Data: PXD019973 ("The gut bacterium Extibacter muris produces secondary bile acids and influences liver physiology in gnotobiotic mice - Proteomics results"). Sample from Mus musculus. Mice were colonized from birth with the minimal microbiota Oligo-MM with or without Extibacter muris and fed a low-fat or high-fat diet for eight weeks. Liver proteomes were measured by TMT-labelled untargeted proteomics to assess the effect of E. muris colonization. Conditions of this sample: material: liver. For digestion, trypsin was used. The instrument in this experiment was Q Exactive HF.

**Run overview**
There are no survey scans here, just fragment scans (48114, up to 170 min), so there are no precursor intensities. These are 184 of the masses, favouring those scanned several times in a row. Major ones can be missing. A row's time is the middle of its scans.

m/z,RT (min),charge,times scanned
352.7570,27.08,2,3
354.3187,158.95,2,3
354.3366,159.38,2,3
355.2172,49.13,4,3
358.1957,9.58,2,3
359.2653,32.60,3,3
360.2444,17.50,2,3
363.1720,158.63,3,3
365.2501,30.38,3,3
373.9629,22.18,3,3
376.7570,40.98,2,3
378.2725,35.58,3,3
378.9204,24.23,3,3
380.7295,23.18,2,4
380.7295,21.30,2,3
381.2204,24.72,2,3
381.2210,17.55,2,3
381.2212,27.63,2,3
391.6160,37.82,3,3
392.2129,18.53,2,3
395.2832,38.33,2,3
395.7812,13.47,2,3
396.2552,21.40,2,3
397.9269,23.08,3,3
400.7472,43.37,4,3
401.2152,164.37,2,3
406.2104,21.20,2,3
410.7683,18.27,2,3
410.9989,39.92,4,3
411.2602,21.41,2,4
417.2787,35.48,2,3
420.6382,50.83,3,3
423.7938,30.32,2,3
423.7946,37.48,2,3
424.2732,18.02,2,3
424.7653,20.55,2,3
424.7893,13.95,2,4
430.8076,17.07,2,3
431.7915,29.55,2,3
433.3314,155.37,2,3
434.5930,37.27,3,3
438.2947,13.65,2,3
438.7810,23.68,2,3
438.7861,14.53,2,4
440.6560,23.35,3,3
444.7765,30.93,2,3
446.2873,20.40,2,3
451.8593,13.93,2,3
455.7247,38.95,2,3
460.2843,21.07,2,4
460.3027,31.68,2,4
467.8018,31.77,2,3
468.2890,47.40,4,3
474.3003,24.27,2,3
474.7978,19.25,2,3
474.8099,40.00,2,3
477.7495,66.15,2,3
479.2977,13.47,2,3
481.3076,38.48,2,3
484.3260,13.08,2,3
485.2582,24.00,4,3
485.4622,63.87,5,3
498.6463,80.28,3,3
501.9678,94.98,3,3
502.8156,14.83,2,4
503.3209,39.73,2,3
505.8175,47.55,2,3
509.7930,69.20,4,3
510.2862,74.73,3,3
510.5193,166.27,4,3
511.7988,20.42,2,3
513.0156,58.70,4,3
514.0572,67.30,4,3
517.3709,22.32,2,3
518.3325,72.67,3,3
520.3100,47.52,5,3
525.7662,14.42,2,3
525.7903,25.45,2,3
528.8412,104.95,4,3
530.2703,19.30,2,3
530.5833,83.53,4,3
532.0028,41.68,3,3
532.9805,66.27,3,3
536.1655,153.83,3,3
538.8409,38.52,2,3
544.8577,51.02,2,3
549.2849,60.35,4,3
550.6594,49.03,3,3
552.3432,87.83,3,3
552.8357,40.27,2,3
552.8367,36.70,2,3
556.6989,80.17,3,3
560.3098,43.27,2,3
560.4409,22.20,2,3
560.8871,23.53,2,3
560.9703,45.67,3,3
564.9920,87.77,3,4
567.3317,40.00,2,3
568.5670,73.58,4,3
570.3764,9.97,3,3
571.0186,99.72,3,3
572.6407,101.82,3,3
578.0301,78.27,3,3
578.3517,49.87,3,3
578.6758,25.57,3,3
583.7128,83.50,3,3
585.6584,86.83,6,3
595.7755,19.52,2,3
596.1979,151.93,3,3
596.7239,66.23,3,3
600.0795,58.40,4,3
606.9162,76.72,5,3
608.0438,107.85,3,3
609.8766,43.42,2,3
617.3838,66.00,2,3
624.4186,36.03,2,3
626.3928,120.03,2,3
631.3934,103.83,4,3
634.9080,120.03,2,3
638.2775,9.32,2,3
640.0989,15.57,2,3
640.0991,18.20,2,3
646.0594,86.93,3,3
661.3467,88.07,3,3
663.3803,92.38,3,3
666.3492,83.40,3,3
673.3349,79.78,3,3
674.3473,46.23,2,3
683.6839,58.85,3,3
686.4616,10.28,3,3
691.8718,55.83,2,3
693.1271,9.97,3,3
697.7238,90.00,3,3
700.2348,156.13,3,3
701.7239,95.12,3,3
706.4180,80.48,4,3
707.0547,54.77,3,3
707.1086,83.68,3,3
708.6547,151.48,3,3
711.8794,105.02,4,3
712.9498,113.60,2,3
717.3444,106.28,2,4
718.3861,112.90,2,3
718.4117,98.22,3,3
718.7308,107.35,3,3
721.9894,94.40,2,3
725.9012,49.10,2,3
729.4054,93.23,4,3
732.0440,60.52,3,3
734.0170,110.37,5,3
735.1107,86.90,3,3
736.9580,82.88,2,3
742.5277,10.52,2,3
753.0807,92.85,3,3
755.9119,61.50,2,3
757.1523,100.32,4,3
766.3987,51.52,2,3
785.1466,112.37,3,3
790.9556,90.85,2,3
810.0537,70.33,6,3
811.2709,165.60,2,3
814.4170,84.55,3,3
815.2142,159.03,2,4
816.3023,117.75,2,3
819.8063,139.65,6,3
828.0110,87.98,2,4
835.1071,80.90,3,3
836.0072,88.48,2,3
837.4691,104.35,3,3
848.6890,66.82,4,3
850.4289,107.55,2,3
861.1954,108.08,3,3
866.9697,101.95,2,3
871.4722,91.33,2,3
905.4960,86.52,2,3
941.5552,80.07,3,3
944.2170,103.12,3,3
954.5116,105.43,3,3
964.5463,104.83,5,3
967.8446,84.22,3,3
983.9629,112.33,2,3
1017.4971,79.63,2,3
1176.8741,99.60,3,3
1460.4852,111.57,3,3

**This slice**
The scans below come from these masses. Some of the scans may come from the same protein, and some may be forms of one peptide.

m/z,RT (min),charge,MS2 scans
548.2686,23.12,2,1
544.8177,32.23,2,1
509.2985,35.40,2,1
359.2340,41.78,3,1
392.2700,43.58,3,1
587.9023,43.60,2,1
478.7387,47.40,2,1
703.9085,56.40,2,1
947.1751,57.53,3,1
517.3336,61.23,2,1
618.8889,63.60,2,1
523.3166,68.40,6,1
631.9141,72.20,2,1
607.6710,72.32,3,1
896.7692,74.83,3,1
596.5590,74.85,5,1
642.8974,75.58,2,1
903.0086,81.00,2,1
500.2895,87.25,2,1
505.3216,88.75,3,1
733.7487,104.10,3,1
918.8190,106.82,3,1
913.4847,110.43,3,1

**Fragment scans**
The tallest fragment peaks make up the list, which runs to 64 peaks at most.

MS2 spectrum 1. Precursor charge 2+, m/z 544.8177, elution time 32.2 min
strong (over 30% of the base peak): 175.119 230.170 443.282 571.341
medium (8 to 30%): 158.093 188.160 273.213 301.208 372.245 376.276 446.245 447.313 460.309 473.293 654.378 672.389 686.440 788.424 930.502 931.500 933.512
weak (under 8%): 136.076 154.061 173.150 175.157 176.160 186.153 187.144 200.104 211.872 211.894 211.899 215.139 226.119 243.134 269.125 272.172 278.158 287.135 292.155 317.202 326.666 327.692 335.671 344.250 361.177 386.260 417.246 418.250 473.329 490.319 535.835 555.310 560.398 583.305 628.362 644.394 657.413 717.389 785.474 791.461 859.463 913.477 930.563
Putative peptide: (tmt)-AAAQTLER
Conf.: 99%
Assigned peaks: 158.09 = y1-17, 175.12 = y1, 230.17 = tag ion, 273.21 = a1, 287.14 = y2-17, 301.21 = b1, 344.25 = a2, 372.25 = b2, 417.25 = y3, 443.28 = b3, 571.34 = b4, 644.39 = a5, 654.38 = b5-18, 672.39 = b5, 717.39 = y6, 785.47 = b6, 788.42 = y7

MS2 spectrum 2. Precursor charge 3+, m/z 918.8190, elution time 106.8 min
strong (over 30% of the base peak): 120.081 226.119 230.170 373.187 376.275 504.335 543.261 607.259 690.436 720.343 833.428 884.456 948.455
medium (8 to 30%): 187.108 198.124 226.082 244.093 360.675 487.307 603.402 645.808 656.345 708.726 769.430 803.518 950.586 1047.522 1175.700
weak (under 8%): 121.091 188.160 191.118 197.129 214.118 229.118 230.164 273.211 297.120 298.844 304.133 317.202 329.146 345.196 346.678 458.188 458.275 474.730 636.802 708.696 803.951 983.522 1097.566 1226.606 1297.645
Putative peptide: (tmt)-DM(ox)DLIDVNEAFAPQFLSVQK(tmt)
Conf.: 99%
Assigned peaks: 120.08 = F immonium, 187.11 = int SV, 198.12 = int PQ-28, 214.12 = int VN, 226.08 = int NE-18, 226.12 = int PQ, 229.12 = int DL, 230.17 = tag ion, 244.09 = int NE, 317.20 = a1, 329.15 = int DVN, 345.20 = b1, 373.19 = int PQF, 376.28 = y1, 458.19 = int DVNE, 487.31 = y2-17, 504.34 = y2, 543.26 = b3-64, 603.40 = y3, 607.26 = b3, 656.35 = b4-64, 690.44 = y4, 720.34 = b4, 769.43 = b5-64, 803.52 = y5, 833.43 = b5, 884.46 = b6-64, 948.46 = b6, 950.59 = y6, 983.52 = b7-64, 1047.52 = b7, 1097.57 = b8-64, 1175.70 = y8, 1226.61 = b9-64, 1297.65 = b10-64

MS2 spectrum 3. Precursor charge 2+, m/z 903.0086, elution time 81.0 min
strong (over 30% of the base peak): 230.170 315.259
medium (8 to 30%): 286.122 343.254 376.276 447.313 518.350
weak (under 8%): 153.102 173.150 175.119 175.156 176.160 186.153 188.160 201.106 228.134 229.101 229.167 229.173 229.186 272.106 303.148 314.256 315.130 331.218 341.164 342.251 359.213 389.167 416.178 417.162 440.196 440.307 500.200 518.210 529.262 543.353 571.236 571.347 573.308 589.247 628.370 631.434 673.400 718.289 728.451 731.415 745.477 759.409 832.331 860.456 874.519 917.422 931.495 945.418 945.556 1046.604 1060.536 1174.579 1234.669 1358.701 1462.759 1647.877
Putative peptide: (tmt)-LPMGMTAENLAAK(tmt)
Conf.: 99%
Assigned peaks: 201.11 = int PM-28, 228.13 = int NL, 229.10 = int PM, 230.17 = tag ion, 286.12 = int PMG, 315.13 = int AEN, 315.26 = a1, 343.25 = b1, 376.28 = y1, 416.18 = int TAEN, 417.16 = int PMGM, 440.31 = b2, 447.31 = y2, 518.21 = int PMGMT, 518.35 = y3, 543.35 = a3, 571.35 = b3, 589.25 = int PMGMTA, 628.37 = b4, 631.43 = y4, 728.45 = y5-17, 731.42 = a5, 745.48 = y5, 759.41 = b5, 860.46 = b6, 874.52 = y6, 931.50 = b7, 945.56 = y7, 1046.60 = y8, 1060.54 = b8, 1174.58 = b9, 1234.67 = y10, 1358.70 = b11, 1462.76 = y12

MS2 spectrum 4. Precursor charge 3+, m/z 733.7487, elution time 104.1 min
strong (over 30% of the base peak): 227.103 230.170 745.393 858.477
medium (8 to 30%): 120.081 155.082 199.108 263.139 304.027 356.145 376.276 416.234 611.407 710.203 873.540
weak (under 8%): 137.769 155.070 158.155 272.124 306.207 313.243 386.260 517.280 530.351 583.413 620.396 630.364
Putative peptide: (tmt)-ADTLDLPEELPGVK(tmt)PF
Conf.: 99%
Assigned peaks: 120.08 = F immonium, 155.08 = int PG, 199.11 = int PE-28, 227.10 = int PE, 230.17 = tag ion, 263.14 = y2, 356.15 = int PEE, 416.23 = b2, 517.28 = b3, 611.41 = int PGVK(tmt), 620.40 = y3, 630.36 = b4, 745.39 = b5, 858.48 = b6, 873.54 = y6

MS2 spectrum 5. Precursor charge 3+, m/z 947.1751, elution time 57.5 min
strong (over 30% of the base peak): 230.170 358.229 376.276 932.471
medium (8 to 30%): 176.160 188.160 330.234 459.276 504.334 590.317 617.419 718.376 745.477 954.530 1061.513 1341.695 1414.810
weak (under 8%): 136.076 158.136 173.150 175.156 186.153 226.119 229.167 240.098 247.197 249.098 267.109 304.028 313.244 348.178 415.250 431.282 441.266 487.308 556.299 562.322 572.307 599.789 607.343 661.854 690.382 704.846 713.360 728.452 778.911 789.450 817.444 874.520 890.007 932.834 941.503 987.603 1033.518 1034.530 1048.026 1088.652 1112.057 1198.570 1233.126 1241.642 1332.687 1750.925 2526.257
Putative peptide: (tmt)-QTMQVDEHARPQTTLEQLQK(tmt)
Conf.: 99%
Assigned peaks: 226.12 = int PQ, 230.17 = tag ion, 249.10 = int EH-18, 267.11 = int EH, 330.23 = a1, 358.23 = b1, 376.28 = y1, 431.28 = a2, 441.27 = b2-18, 459.28 = b2, 487.31 = y2-17, 504.33 = y2, 562.32 = a3, 572.31 = b3-18, 590.32 = b3, 599.79 = b8^2, 617.42 = y3, 690.38 = a4, 704.85 = b10-17^2, 713.36 = b10^2, 718.38 = b4, 728.45 = y4-17, 745.48 = y4, 789.45 = a5, 817.44 = b5, 874.52 = y5, 890.01 = y13^2, 932.47 = b6, 941.50 = precursor-17^3, 954.53 = y14^2, 987.60 = y6, 1033.52 = a7, 1034.53 = a7 13C, 1048.03 = b16^2, 1061.51 = b7, 1088.65 = y7, 1112.06 = b17^2, 1198.57 = b8, 1233.13 = y19-17^2, 1241.64 = y19^2, 1414.81 = y10

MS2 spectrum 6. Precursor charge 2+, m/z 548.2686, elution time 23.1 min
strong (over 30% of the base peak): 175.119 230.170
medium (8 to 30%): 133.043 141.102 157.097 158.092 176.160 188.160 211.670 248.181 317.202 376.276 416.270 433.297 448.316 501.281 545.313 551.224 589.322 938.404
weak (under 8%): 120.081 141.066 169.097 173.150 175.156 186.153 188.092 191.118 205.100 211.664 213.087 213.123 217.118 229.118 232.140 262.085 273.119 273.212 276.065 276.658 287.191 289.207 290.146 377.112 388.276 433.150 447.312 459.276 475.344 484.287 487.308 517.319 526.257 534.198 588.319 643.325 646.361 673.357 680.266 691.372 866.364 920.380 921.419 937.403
Putative peptide: (tmt)-SVETC(cam)DR
Conf.: 99%
Assigned peaks: 133.04 = C(cam) immonium, 158.09 = y1-17, 175.12 = y1, 230.17 = tag ion, 273.12 = y2-17, 289.21 = a1, 290.15 = y2, 317.20 = b1, 377.11 = int TC(cam)D, 388.28 = a2, 416.27 = b2, 433.15 = y3-17, 517.32 = a3, 534.20 = y4-17, 545.31 = b3, 551.22 = y4, 646.36 = b4, 680.27 = y5, 921.42 = b6

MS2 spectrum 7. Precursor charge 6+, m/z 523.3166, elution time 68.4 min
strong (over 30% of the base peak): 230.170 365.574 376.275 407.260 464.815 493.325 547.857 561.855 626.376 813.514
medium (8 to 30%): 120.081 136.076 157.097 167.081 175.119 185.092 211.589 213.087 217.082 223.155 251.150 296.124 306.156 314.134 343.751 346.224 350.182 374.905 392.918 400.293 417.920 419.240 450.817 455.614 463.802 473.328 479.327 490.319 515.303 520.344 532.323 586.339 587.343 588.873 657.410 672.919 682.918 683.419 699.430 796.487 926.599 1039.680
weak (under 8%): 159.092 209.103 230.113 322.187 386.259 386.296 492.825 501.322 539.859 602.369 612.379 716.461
Putative peptide: (tmt)-VK(tmt)LEGHELPSELPAHLLPPSK(tmt)R
Conf.: 99%
Assigned peaks: 157.10 = int PS-28, 167.08 = int PS-18, 175.12 = y1, 185.09 = int PS, 209.10 = int AH, 217.08 = int SE, 223.16 = int HL-28, 230.17 = tag ion, 251.15 = int HL, 296.12 = int PSE-18, 306.16 = int PAH, 314.13 = int PSE, 322.19 = int AHL, 343.75 = b2^2, 374.91 = b6^3, 392.92 = y8^3, 400.29 = b3^2, 407.26 = y5^2, 417.92 = b7^3, 419.24 = int LPAH, 455.61 = b8^3, 463.80 = y6^2, 464.82 = b4^2, 493.33 = b5^2, 520.34 = y7^2, 532.32 = int PAHLL, 561.86 = b6^2, 588.87 = y8^2, 626.38 = b7^2, 657.41 = int K(tmt)LEG, 672.92 = y10^2, 682.92 = b8^2, 683.42 = b8^2 13C, 699.43 = y4-17, 716.46 = y4, 796.49 = y5-17, 813.51 = y5, 926.60 = y6, 1039.68 = y7

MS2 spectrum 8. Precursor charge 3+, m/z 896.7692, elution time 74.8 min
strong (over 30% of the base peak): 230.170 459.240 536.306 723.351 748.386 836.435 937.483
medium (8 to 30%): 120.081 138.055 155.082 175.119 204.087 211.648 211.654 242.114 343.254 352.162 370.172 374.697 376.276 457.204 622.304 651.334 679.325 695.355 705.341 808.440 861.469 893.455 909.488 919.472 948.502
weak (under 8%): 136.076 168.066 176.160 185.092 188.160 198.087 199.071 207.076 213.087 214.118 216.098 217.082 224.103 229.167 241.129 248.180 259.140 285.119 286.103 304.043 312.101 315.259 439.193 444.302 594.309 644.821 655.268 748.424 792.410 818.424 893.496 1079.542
Putative peptide: (tmt)-GGDYTLTPGSQSSEMSLPDC(cam)K(tmt)
Conf.: 99%
Assigned peaks: 136.08 = Y immonium, 155.08 = int PG, 185.09 = int PD-28, 198.09 = int SQ-18, 199.07 = int SE-18, 213.09 = int PD, 216.10 = int SQ, 217.08 = int SE, 224.10 = int PGS-18, 230.17 = tag ion, 242.11 = int PGS, 370.17 = int PGSQ, 374.70 = y4^2, 376.28 = y1, 457.20 = int PGSQS, 459.24 = b3, 536.31 = y2, 594.31 = a4, 622.30 = b4, 651.33 = y3, 695.36 = a5, 705.34 = b5-18, 723.35 = b5, 748.39 = y4, 808.44 = a6, 818.42 = b6-18, 836.44 = b6, 861.47 = y5, 909.49 = a7, 919.47 = b7-18, 937.48 = b7, 948.50 = y6, 1079.54 = y7

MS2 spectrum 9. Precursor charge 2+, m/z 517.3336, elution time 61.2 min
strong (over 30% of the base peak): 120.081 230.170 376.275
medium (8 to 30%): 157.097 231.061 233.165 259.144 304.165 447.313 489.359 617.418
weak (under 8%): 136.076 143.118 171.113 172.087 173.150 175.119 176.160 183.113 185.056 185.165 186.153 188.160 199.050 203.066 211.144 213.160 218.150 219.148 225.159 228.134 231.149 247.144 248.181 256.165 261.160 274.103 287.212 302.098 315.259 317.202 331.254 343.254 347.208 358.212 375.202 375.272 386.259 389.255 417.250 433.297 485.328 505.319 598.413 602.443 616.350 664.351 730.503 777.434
Putative peptide: GVFIVAAK(tmt)
Conf.: 95%
Assigned peaks: 120.08 = F immonium, 143.12 = int VA-28, 157.10 = b2, 171.11 = int VA, 185.17 = int IV-28, 213.16 = int IV, 219.15 = int VF-28, 230.17 = tag ion, 233.17 = int FI-28, 247.14 = int VF, 261.16 = int FI, 304.17 = b3, 376.28 = y1, 389.26 = a4, 417.25 = b4, 447.31 = y2, 617.42 = y4, 730.50 = y5

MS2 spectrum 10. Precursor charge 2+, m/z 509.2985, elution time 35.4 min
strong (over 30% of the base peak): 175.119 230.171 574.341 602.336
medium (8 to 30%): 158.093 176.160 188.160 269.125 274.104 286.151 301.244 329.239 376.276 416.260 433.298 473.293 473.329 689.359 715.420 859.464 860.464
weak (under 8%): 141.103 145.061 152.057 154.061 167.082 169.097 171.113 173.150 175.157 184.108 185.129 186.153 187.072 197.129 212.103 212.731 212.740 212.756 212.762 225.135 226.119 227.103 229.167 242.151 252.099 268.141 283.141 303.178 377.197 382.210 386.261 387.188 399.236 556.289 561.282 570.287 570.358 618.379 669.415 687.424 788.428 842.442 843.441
Putative peptide: (tmt)-VSGELQR
Conf.: 85%
Other contenders: (tmt)-VGSELQR - 10%
Assigned peaks, taking the likeliest candidate: 158.09 = y1-17, 175.12 = y1, 230.17 = tag ion, 274.10 = int SGE, 286.15 = y2-17, 301.24 = a1, 303.18 = y2, 329.24 = b1, 387.19 = int SGEL, 399.24 = y3-17, 416.26 = y3, 473.29 = b3, 574.34 = a4, 602.34 = b4, 687.42 = a5, 689.36 = y6, 715.42 = b5

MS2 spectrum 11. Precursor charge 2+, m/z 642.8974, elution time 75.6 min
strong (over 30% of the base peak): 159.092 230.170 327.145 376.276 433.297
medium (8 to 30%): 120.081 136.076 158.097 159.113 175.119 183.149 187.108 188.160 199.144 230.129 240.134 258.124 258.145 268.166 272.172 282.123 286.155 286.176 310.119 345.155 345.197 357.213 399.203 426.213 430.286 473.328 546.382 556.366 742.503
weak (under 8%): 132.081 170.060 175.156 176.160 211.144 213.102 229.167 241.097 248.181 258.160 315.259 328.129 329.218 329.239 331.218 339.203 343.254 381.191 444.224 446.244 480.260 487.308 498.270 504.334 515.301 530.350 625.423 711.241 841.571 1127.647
Putative peptide: WASVVVPLGK(tmt)
Conf.: 99%
Assigned peaks: 159.09 = W immonium, 159.11 = int SV-28, 183.15 = int PL-28, 187.11 = int SV, 199.14 = int VV, 211.14 = int PL, 230.13 = a2, 230.17 = tag ion, 240.13 = int ASV-18, 258.12 = b2, 258.15 = int ASV, 268.17 = int PLG, 286.18 = int SVV, 327.15 = b3-18, 345.16 = b3, 357.21 = int ASVV, 376.28 = y1, 426.21 = b4-18, 433.30 = y2, 444.22 = b4, 546.38 = y3, 625.42 = y4-18, 742.50 = y5, 841.57 = y6

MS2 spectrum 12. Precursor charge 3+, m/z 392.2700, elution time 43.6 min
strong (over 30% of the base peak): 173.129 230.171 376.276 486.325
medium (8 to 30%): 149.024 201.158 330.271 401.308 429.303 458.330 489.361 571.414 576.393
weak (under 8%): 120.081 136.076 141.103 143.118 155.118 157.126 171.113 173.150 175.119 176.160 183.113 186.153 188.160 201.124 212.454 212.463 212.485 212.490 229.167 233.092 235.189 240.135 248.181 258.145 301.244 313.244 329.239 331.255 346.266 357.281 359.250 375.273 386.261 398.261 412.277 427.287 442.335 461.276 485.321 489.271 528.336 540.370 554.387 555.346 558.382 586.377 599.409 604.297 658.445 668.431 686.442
Putative peptide: K(tmt)AGLSLK(tmt)
Conf.: 75%
Assigned peaks: 143.12 = int GL-28, 171.11 = int GL, 173.13 = int LS-28, 183.11 = int LS-18, 201.12 = int LS, 230.17 = tag ion, 240.14 = int GLS-18, 258.15 = int GLS, 330.27 = a1, 359.25 = y1-17, 376.28 = y1, 401.31 = a2, 412.28 = b2-17, 429.30 = b2, 458.33 = a3, 486.33 = b3, 489.36 = y2, 558.38 = y3-18, 571.41 = a4, 576.39 = y3, 599.41 = b4, 658.45 = a5, 668.43 = b5-18, 686.44 = b5

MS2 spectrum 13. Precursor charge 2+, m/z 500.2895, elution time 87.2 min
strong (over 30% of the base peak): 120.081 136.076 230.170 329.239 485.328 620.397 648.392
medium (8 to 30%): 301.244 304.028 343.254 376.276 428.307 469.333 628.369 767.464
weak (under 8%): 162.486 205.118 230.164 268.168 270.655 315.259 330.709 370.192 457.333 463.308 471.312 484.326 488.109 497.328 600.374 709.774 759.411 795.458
Putative peptide: (tmt)-VVGYFVS
Conf.: 90%
Assigned peaks: 120.08 = F immonium, 136.08 = Y immonium, 205.12 = y2, 230.17 = tag ion, 301.24 = a1, 329.24 = b1, 428.31 = b2, 457.33 = a3, 485.33 = b3, 620.40 = a4, 648.39 = b4, 767.46 = a5, 795.46 = b5

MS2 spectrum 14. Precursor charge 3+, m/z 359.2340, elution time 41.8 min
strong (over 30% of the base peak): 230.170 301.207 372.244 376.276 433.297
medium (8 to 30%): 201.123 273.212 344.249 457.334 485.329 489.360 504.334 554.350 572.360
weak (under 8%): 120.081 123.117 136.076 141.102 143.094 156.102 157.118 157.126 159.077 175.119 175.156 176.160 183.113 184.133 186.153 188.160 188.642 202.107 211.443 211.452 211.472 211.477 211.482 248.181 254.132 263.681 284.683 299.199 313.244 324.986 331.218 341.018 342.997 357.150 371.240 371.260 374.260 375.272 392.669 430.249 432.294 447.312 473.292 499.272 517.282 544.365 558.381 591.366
Putative peptide: (tmt)-AALSAGK(tmt)
Conf.: 98%
Assigned peaks: 159.08 = int SA, 183.11 = int LS-18, 188.64 = y1^2, 201.12 = int LS, 230.17 = tag ion, 273.21 = a1, 301.21 = b1, 344.25 = a2, 372.24 = b2, 376.28 = y1, 433.30 = y2, 457.33 = a3, 485.33 = b3, 504.33 = y3, 544.37 = a4, 554.35 = b4-18, 572.36 = b4, 591.37 = y4

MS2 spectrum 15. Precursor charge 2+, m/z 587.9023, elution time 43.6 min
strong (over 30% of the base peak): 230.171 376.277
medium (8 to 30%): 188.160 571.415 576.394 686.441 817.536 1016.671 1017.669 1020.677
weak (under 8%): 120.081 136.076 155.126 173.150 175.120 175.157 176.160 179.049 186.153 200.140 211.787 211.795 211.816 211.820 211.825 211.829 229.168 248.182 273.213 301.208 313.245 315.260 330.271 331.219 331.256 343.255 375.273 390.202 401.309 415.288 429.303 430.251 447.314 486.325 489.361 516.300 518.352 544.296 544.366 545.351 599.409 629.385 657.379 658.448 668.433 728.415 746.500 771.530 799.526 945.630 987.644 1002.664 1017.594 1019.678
Putative peptide: K(tmt)AGLSLK(tmt)
Conf.: 50%
Other contenders: (tmt)-KAGLSLK(tmt) - 35%
Assigned peaks, taking the likeliest candidate: 230.17 = tag ion, 330.27 = a1, 376.28 = y1, 401.31 = a2, 429.30 = b2, 486.33 = b3, 489.36 = y2, 571.42 = a4, 576.39 = y3, 599.41 = b4, 658.45 = a5, 668.43 = b5-18, 686.44 = b5, 746.50 = y5, 771.53 = a6, 799.53 = b6, 817.54 = y6

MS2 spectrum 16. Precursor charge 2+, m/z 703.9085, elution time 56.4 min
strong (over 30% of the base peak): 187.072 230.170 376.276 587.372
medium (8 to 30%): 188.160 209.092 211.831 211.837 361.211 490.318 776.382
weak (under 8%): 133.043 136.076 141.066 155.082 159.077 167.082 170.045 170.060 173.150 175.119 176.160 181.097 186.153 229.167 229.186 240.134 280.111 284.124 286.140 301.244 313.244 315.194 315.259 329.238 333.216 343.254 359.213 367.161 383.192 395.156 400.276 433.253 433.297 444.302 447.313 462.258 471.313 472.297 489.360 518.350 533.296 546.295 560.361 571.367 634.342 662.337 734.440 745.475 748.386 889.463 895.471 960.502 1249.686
Compared with scan 3, the neutral mass is about 398.20 Da lighter. Recurring here: that scan's y1, y2, y3 and y5. Moved by the same mass: that scan's b5 to 361.21 (b1 here), b6 to 462.26 (b2 here), b7 to 533.30 (b3 here), b8 to 662.34 (b4 here), b9 to 776.38 (b5 here).
Putative peptide: (tmt)-MTAENLAAK(tmt)
Conf.: 99%
Assigned peaks: 230.17 = tag ion, 333.22 = a1, 361.21 = b1, 376.28 = y1, 447.31 = y2, 462.26 = b2, 518.35 = y3, 533.30 = b3, 634.34 = a4, 662.34 = b4, 745.48 = y5, 748.39 = a5, 776.38 = b5, 889.46 = b6, 960.50 = b7

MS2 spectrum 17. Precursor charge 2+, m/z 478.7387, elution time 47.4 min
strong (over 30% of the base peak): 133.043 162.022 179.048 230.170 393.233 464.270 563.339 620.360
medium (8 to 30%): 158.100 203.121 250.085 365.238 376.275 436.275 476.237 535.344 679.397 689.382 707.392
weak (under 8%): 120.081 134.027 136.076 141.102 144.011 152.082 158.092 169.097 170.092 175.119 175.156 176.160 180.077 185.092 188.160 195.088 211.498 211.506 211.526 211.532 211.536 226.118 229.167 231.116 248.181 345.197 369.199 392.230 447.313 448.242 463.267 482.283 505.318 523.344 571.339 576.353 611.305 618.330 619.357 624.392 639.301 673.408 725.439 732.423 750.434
Putative peptide: (tmt)-YAVGSAC(cam)
Conf.: 98%
Assigned peaks: 133.04 = C(cam) immonium, 136.08 = Y immonium, 179.05 = y1, 230.17 = tag ion, 250.09 = y2, 365.24 = a1, 393.23 = b1, 436.28 = a2, 464.27 = b2, 535.34 = a3, 563.34 = b3, 620.36 = b4, 679.40 = a5, 689.38 = b5-18, 707.39 = b5

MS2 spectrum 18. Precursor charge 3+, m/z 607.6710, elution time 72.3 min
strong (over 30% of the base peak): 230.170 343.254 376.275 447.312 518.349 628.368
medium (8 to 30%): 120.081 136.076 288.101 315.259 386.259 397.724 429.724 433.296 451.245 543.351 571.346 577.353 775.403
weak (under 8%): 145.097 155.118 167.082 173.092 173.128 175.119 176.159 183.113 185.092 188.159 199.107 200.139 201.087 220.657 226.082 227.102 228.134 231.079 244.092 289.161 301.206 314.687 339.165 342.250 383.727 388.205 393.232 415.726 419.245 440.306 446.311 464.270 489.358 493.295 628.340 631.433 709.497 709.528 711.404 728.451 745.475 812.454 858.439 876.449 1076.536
Against scan 3, the neutral mass is about 15.99 Da heavier. Shared peaks include that scan's b2, b3, b4, y1, y2, y3, y4 and y5. Moved by the same mass: scan 3's b5 to 775.40, b6 to 876.45, b8 to 1076.54.
Putative peptide: (tmt)-LPMGM(ox)TAENLAAK(tmt)
Conf.: 99%
Assigned peaks: 145.10 = int TA-28, 173.09 = int TA, 200.14 = int NL-28, 201.09 = int AE, 226.08 = int EN-18, 228.13 = int NL, 230.17 = tag ion, 244.09 = int EN, 315.26 = a1, 343.25 = b1, 376.28 = y1, 440.31 = b2, 447.31 = y2, 518.35 = y3, 543.35 = a3, 571.35 = b3, 628.37 = b4, 631.43 = y4, 711.40 = b5-64, 728.45 = y5-17, 745.48 = y5, 775.40 = b5, 812.45 = b6-64, 858.44 = b6-18, 876.45 = b6, 1076.54 = b8

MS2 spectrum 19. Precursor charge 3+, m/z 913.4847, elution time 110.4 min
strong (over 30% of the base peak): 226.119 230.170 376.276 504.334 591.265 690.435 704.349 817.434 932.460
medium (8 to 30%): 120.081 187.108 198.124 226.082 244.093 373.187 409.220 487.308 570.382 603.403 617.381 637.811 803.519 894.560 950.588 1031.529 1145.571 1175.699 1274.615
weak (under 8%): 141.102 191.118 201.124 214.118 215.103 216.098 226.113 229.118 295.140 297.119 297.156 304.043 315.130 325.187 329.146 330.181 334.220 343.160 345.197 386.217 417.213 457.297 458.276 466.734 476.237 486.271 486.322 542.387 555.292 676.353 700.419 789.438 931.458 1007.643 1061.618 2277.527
Against scan 2, the neutral mass is about 16.00 Da lighter. Shared peaks include that scan's b1, y1, y2, y3, y4, y5, y6 and y8. Shifted by that mass: scan 2's b3 to 591.27, b4 to 704.35, b5 to 817.43, b6 to 932.46, b7 to 1031.53.
Putative peptide: (tmt)-DMDLIDVNEAFAPQFLSVQK(tmt)
Conf.: 99%
Assigned peaks: 120.08 = F immonium, 187.11 = int SV, 198.12 = int PQ-28, 201.12 = int LS, 214.12 = int VN, 215.10 = int DV, 216.10 = int NE-28, 226.08 = int NE-18, 226.12 = int PQ, 229.12 = int DL, 230.17 = tag ion, 244.09 = int NE, 297.12 = int NEA-18, 297.16 = int APQ, 315.13 = int NEA, 329.15 = int DVN, 343.16 = int VNE, 345.20 = b1, 373.19 = int PQF, 376.28 = y1, 476.24 = b2, 486.27 = int PQFL, 486.32 = y2-18, 487.31 = y2-17, 504.33 = y2, 591.27 = b3, 603.40 = y3, 676.35 = a4, 690.44 = y4, 704.35 = b4, 789.44 = a5, 803.52 = y5, 817.43 = b5, 932.46 = b6, 950.59 = y6, 1031.53 = b7, 1061.62 = y7-17, 1145.57 = b8, 1175.70 = y8, 1274.62 = b9

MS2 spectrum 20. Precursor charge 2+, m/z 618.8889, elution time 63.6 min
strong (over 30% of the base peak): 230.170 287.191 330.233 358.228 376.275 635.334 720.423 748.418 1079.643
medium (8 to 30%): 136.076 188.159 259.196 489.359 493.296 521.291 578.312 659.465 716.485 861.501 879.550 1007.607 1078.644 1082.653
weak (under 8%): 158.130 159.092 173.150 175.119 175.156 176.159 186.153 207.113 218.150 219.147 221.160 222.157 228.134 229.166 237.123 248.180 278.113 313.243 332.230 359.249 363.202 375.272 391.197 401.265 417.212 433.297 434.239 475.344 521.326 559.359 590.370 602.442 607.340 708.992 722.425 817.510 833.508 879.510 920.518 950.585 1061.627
Putative peptide: (tmt)-GAYGGLLK(tmt)
Conf.: 99%
Assigned peaks: 136.08 = Y immonium, 228.13 = int GGL, 230.17 = tag ion, 259.20 = a1, 278.11 = int YGG, 287.19 = b1, 330.23 = y4^2, 358.23 = b2, 359.25 = y1-17, 376.28 = y1, 391.20 = int YGGL, 489.36 = y2, 493.30 = a3, 521.29 = b3, 578.31 = b4, 602.44 = y3, 607.34 = a5, 635.33 = b5, 659.47 = y4, 716.49 = y5, 720.42 = a6, 748.42 = b6, 833.51 = a7, 861.50 = b7, 879.55 = y6, 950.59 = y7

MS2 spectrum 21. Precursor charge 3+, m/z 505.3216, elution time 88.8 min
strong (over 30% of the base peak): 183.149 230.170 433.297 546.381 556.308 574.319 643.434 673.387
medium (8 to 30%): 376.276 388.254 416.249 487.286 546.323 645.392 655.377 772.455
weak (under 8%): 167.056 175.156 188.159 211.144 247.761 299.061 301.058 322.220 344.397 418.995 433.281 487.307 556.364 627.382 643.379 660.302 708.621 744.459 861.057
Relative to scan 11, this peptide measures about 229.16 Da heavier. Shared peaks include that scan's y1, y2 and y3. Moved by the same mass: scan 11's b2 to 487.29, b3 to 574.32, b4 to 673.39.
Putative peptide: (tmt)-WASVVVPLGK(tmt)
Conf.: 99%
Assigned peaks: 183.15 = int PL-28, 211.14 = int PL, 230.17 = tag ion, 322.22 = y4^2, 376.28 = y1, 388.25 = a1, 416.25 = b1, 433.30 = y2, 487.29 = b2, 546.32 = a3, 546.38 = y3, 556.31 = b3-18, 574.32 = b3, 643.43 = y4, 645.39 = a4, 655.38 = b4-18, 673.39 = b4, 744.46 = a5, 772.46 = b5

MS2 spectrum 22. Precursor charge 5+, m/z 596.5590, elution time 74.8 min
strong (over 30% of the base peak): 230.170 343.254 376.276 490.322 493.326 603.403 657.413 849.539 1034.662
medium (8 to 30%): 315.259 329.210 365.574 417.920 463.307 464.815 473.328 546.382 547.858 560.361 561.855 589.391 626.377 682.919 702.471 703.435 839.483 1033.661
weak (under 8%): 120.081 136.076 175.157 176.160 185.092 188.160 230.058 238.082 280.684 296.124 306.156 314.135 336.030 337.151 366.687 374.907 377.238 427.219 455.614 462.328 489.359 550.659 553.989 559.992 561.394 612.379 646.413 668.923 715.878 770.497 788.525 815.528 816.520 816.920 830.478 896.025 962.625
Relative to scan 7, this peptide measures about 156.10 Da lighter. The peaks in common include scan 7's b4^2, b5^2, b6^2, b6^3, b7^2, b7^3, b8^2 and b8^3. Moved by the same mass, divided by the ion's charge: scan 7's y4 to 560.36 (y3 here), y5 to 657.41 (y4 here), y5^2 to 329.21 (y4^2 here), y6 to 770.50 (y5 here).
Putative peptide: (tmt)-VK(tmt)LEGHELPSELPAHLLPPSK(tmt)
Conf.: 99%
Assigned peaks: 230.17 = tag ion, 280.68 = y3^2, 296.12 = int PSE-18, 306.16 = int PAH, 314.14 = int PSE, 329.21 = y4^2, 374.91 = b6^3, 376.28 = y1, 377.24 = y5-17^2, 417.92 = b7^3, 427.22 = int ELPS, 455.61 = b8^3, 463.31 = y2, 464.82 = b4^2, 493.33 = b5^2, 559.99 = b11^3, 560.36 = y3, 561.86 = b6^2, 626.38 = b7^2, 657.41 = y4, 682.92 = b8^2, 770.50 = y5, 830.48 = b11-18^2, 839.48 = b11^2, 896.03 = b12^2

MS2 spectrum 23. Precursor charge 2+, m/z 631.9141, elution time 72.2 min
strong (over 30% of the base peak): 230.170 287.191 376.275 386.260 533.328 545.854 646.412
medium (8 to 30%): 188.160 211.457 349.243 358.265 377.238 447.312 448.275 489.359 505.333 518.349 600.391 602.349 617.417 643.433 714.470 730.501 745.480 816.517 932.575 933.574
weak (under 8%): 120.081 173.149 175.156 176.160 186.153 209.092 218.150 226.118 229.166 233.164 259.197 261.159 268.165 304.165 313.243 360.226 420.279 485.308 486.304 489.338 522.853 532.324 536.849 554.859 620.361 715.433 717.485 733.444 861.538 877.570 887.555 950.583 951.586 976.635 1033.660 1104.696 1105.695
Against scan 9, the neutral mass is about 229.16 Da heavier. Recurring here: scan 9's y1, y2, y4 and y5. Shifted by that mass: scan 9's b2 to 386.26, b3 to 533.33, b4 to 646.41.
Putative peptide: (tmt)-GVFIVAAK(tmt)
Conf.: 99%
Assigned peaks: 120.08 = F immonium, 230.17 = tag ion, 233.16 = int FI-28, 259.20 = a1, 261.16 = int FI, 287.19 = b1, 358.27 = a2, 360.23 = int VFI, 376.28 = y1, 386.26 = b2, 447.31 = y2, 505.33 = a3, 518.35 = y3, 533.33 = b3, 600.39 = y4-17, 617.42 = y4, 646.41 = b4, 717.49 = a5, 730.50 = y5, 745.48 = b5, 816.52 = b6, 877.57 = y6, 887.56 = b7, 976.64 = y7

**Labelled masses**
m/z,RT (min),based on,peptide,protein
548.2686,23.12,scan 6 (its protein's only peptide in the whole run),(tmt)-SVETC(cam)DR,Kank1 (rests on one peptide)
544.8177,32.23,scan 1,(tmt)-AAAQTLER,Pnp
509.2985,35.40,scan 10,(tmt)-VSGELQR,Phpt1
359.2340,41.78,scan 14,(tmt)-AALSAGK(tmt),Acaa2 (or a close relative)
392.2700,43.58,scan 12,K(tmt)AGLSLK(tmt) (uncertain),"Acaa2, if the peptide is right"
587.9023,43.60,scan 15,K(tmt)AGLSLK(tmt) (site uncertain),Acaa2
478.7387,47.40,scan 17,(tmt)-YAVGSAC(cam),Acaa2
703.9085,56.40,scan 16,(tmt)-MTAENLAAK(tmt),Acaa2
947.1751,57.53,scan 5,(tmt)-QTMQVDEHARPQTTLEQLQK(tmt),Acaa2
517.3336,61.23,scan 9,GVFIVAAK(tmt),Acaa2
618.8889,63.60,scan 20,(tmt)-GAYGGLLK(tmt),Acaa2
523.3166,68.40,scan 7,(tmt)-VK(tmt)LEGHELPSELPAHLLPPSK(tmt)R,Ehd3
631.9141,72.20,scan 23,(tmt)-GVFIVAAK(tmt),Acaa2
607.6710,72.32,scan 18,(tmt)-LPMGM(ox)TAENLAAK(tmt),Acaa2
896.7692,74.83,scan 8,(tmt)-GGDYTLTPGSQSSEMSLPDC(cam)K(tmt),H2-D1
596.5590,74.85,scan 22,(tmt)-VK(tmt)LEGHELPSELPAHLLPPSK(tmt),Ehd3
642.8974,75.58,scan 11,WASVVVPLGK(tmt),H2-D1 (or a close relative)
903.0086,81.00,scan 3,(tmt)-LPMGMTAENLAAK(tmt),Acaa2
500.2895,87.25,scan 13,(tmt)-VVGYFVS,Acaa2
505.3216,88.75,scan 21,(tmt)-WASVVVPLGK(tmt),H2-D1 (or a close relative)
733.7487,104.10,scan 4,(tmt)-ADTLDLPEELPGVK(tmt)PF,Mmut
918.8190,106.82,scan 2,(tmt)-DM(ox)DLIDVNEAFAPQFLSVQK(tmt),Acaa2
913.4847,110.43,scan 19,(tmt)-DMDLIDVNEAFAPQFLSVQK(tmt),Acaa2

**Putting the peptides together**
- Scans 2, 3, 5, 9, 13, 14, 15, 16, 17, 18, 19, 20 and 23: 10 peptides of 3-ketoacyl-CoA thiolase, mitochondrial (Acaa2, Q8BWT1). These scans cover residues 6-13, 18-25, 39-45, 159-171, 215-234, 279-285, 306-332 and 376-382 of its 397 residues. 1 of the peptides could also come from a close relative. Scan 12 may belong here too.
- Scans 7 and 22: 2 peptides of EH domain-containing protein 3 (Ehd3, Q9QXY6). These scans cover residues 510-531 of its 535 residues.
- Scans 8, 11 and 21: 2 peptides of H-2 class I histocompatibility antigen, D-K alpha chain (H2-D1, P14426). These scans cover residues 268-277 and 341-361 of its 362 residues. 1 of the peptides could also come from a close relative.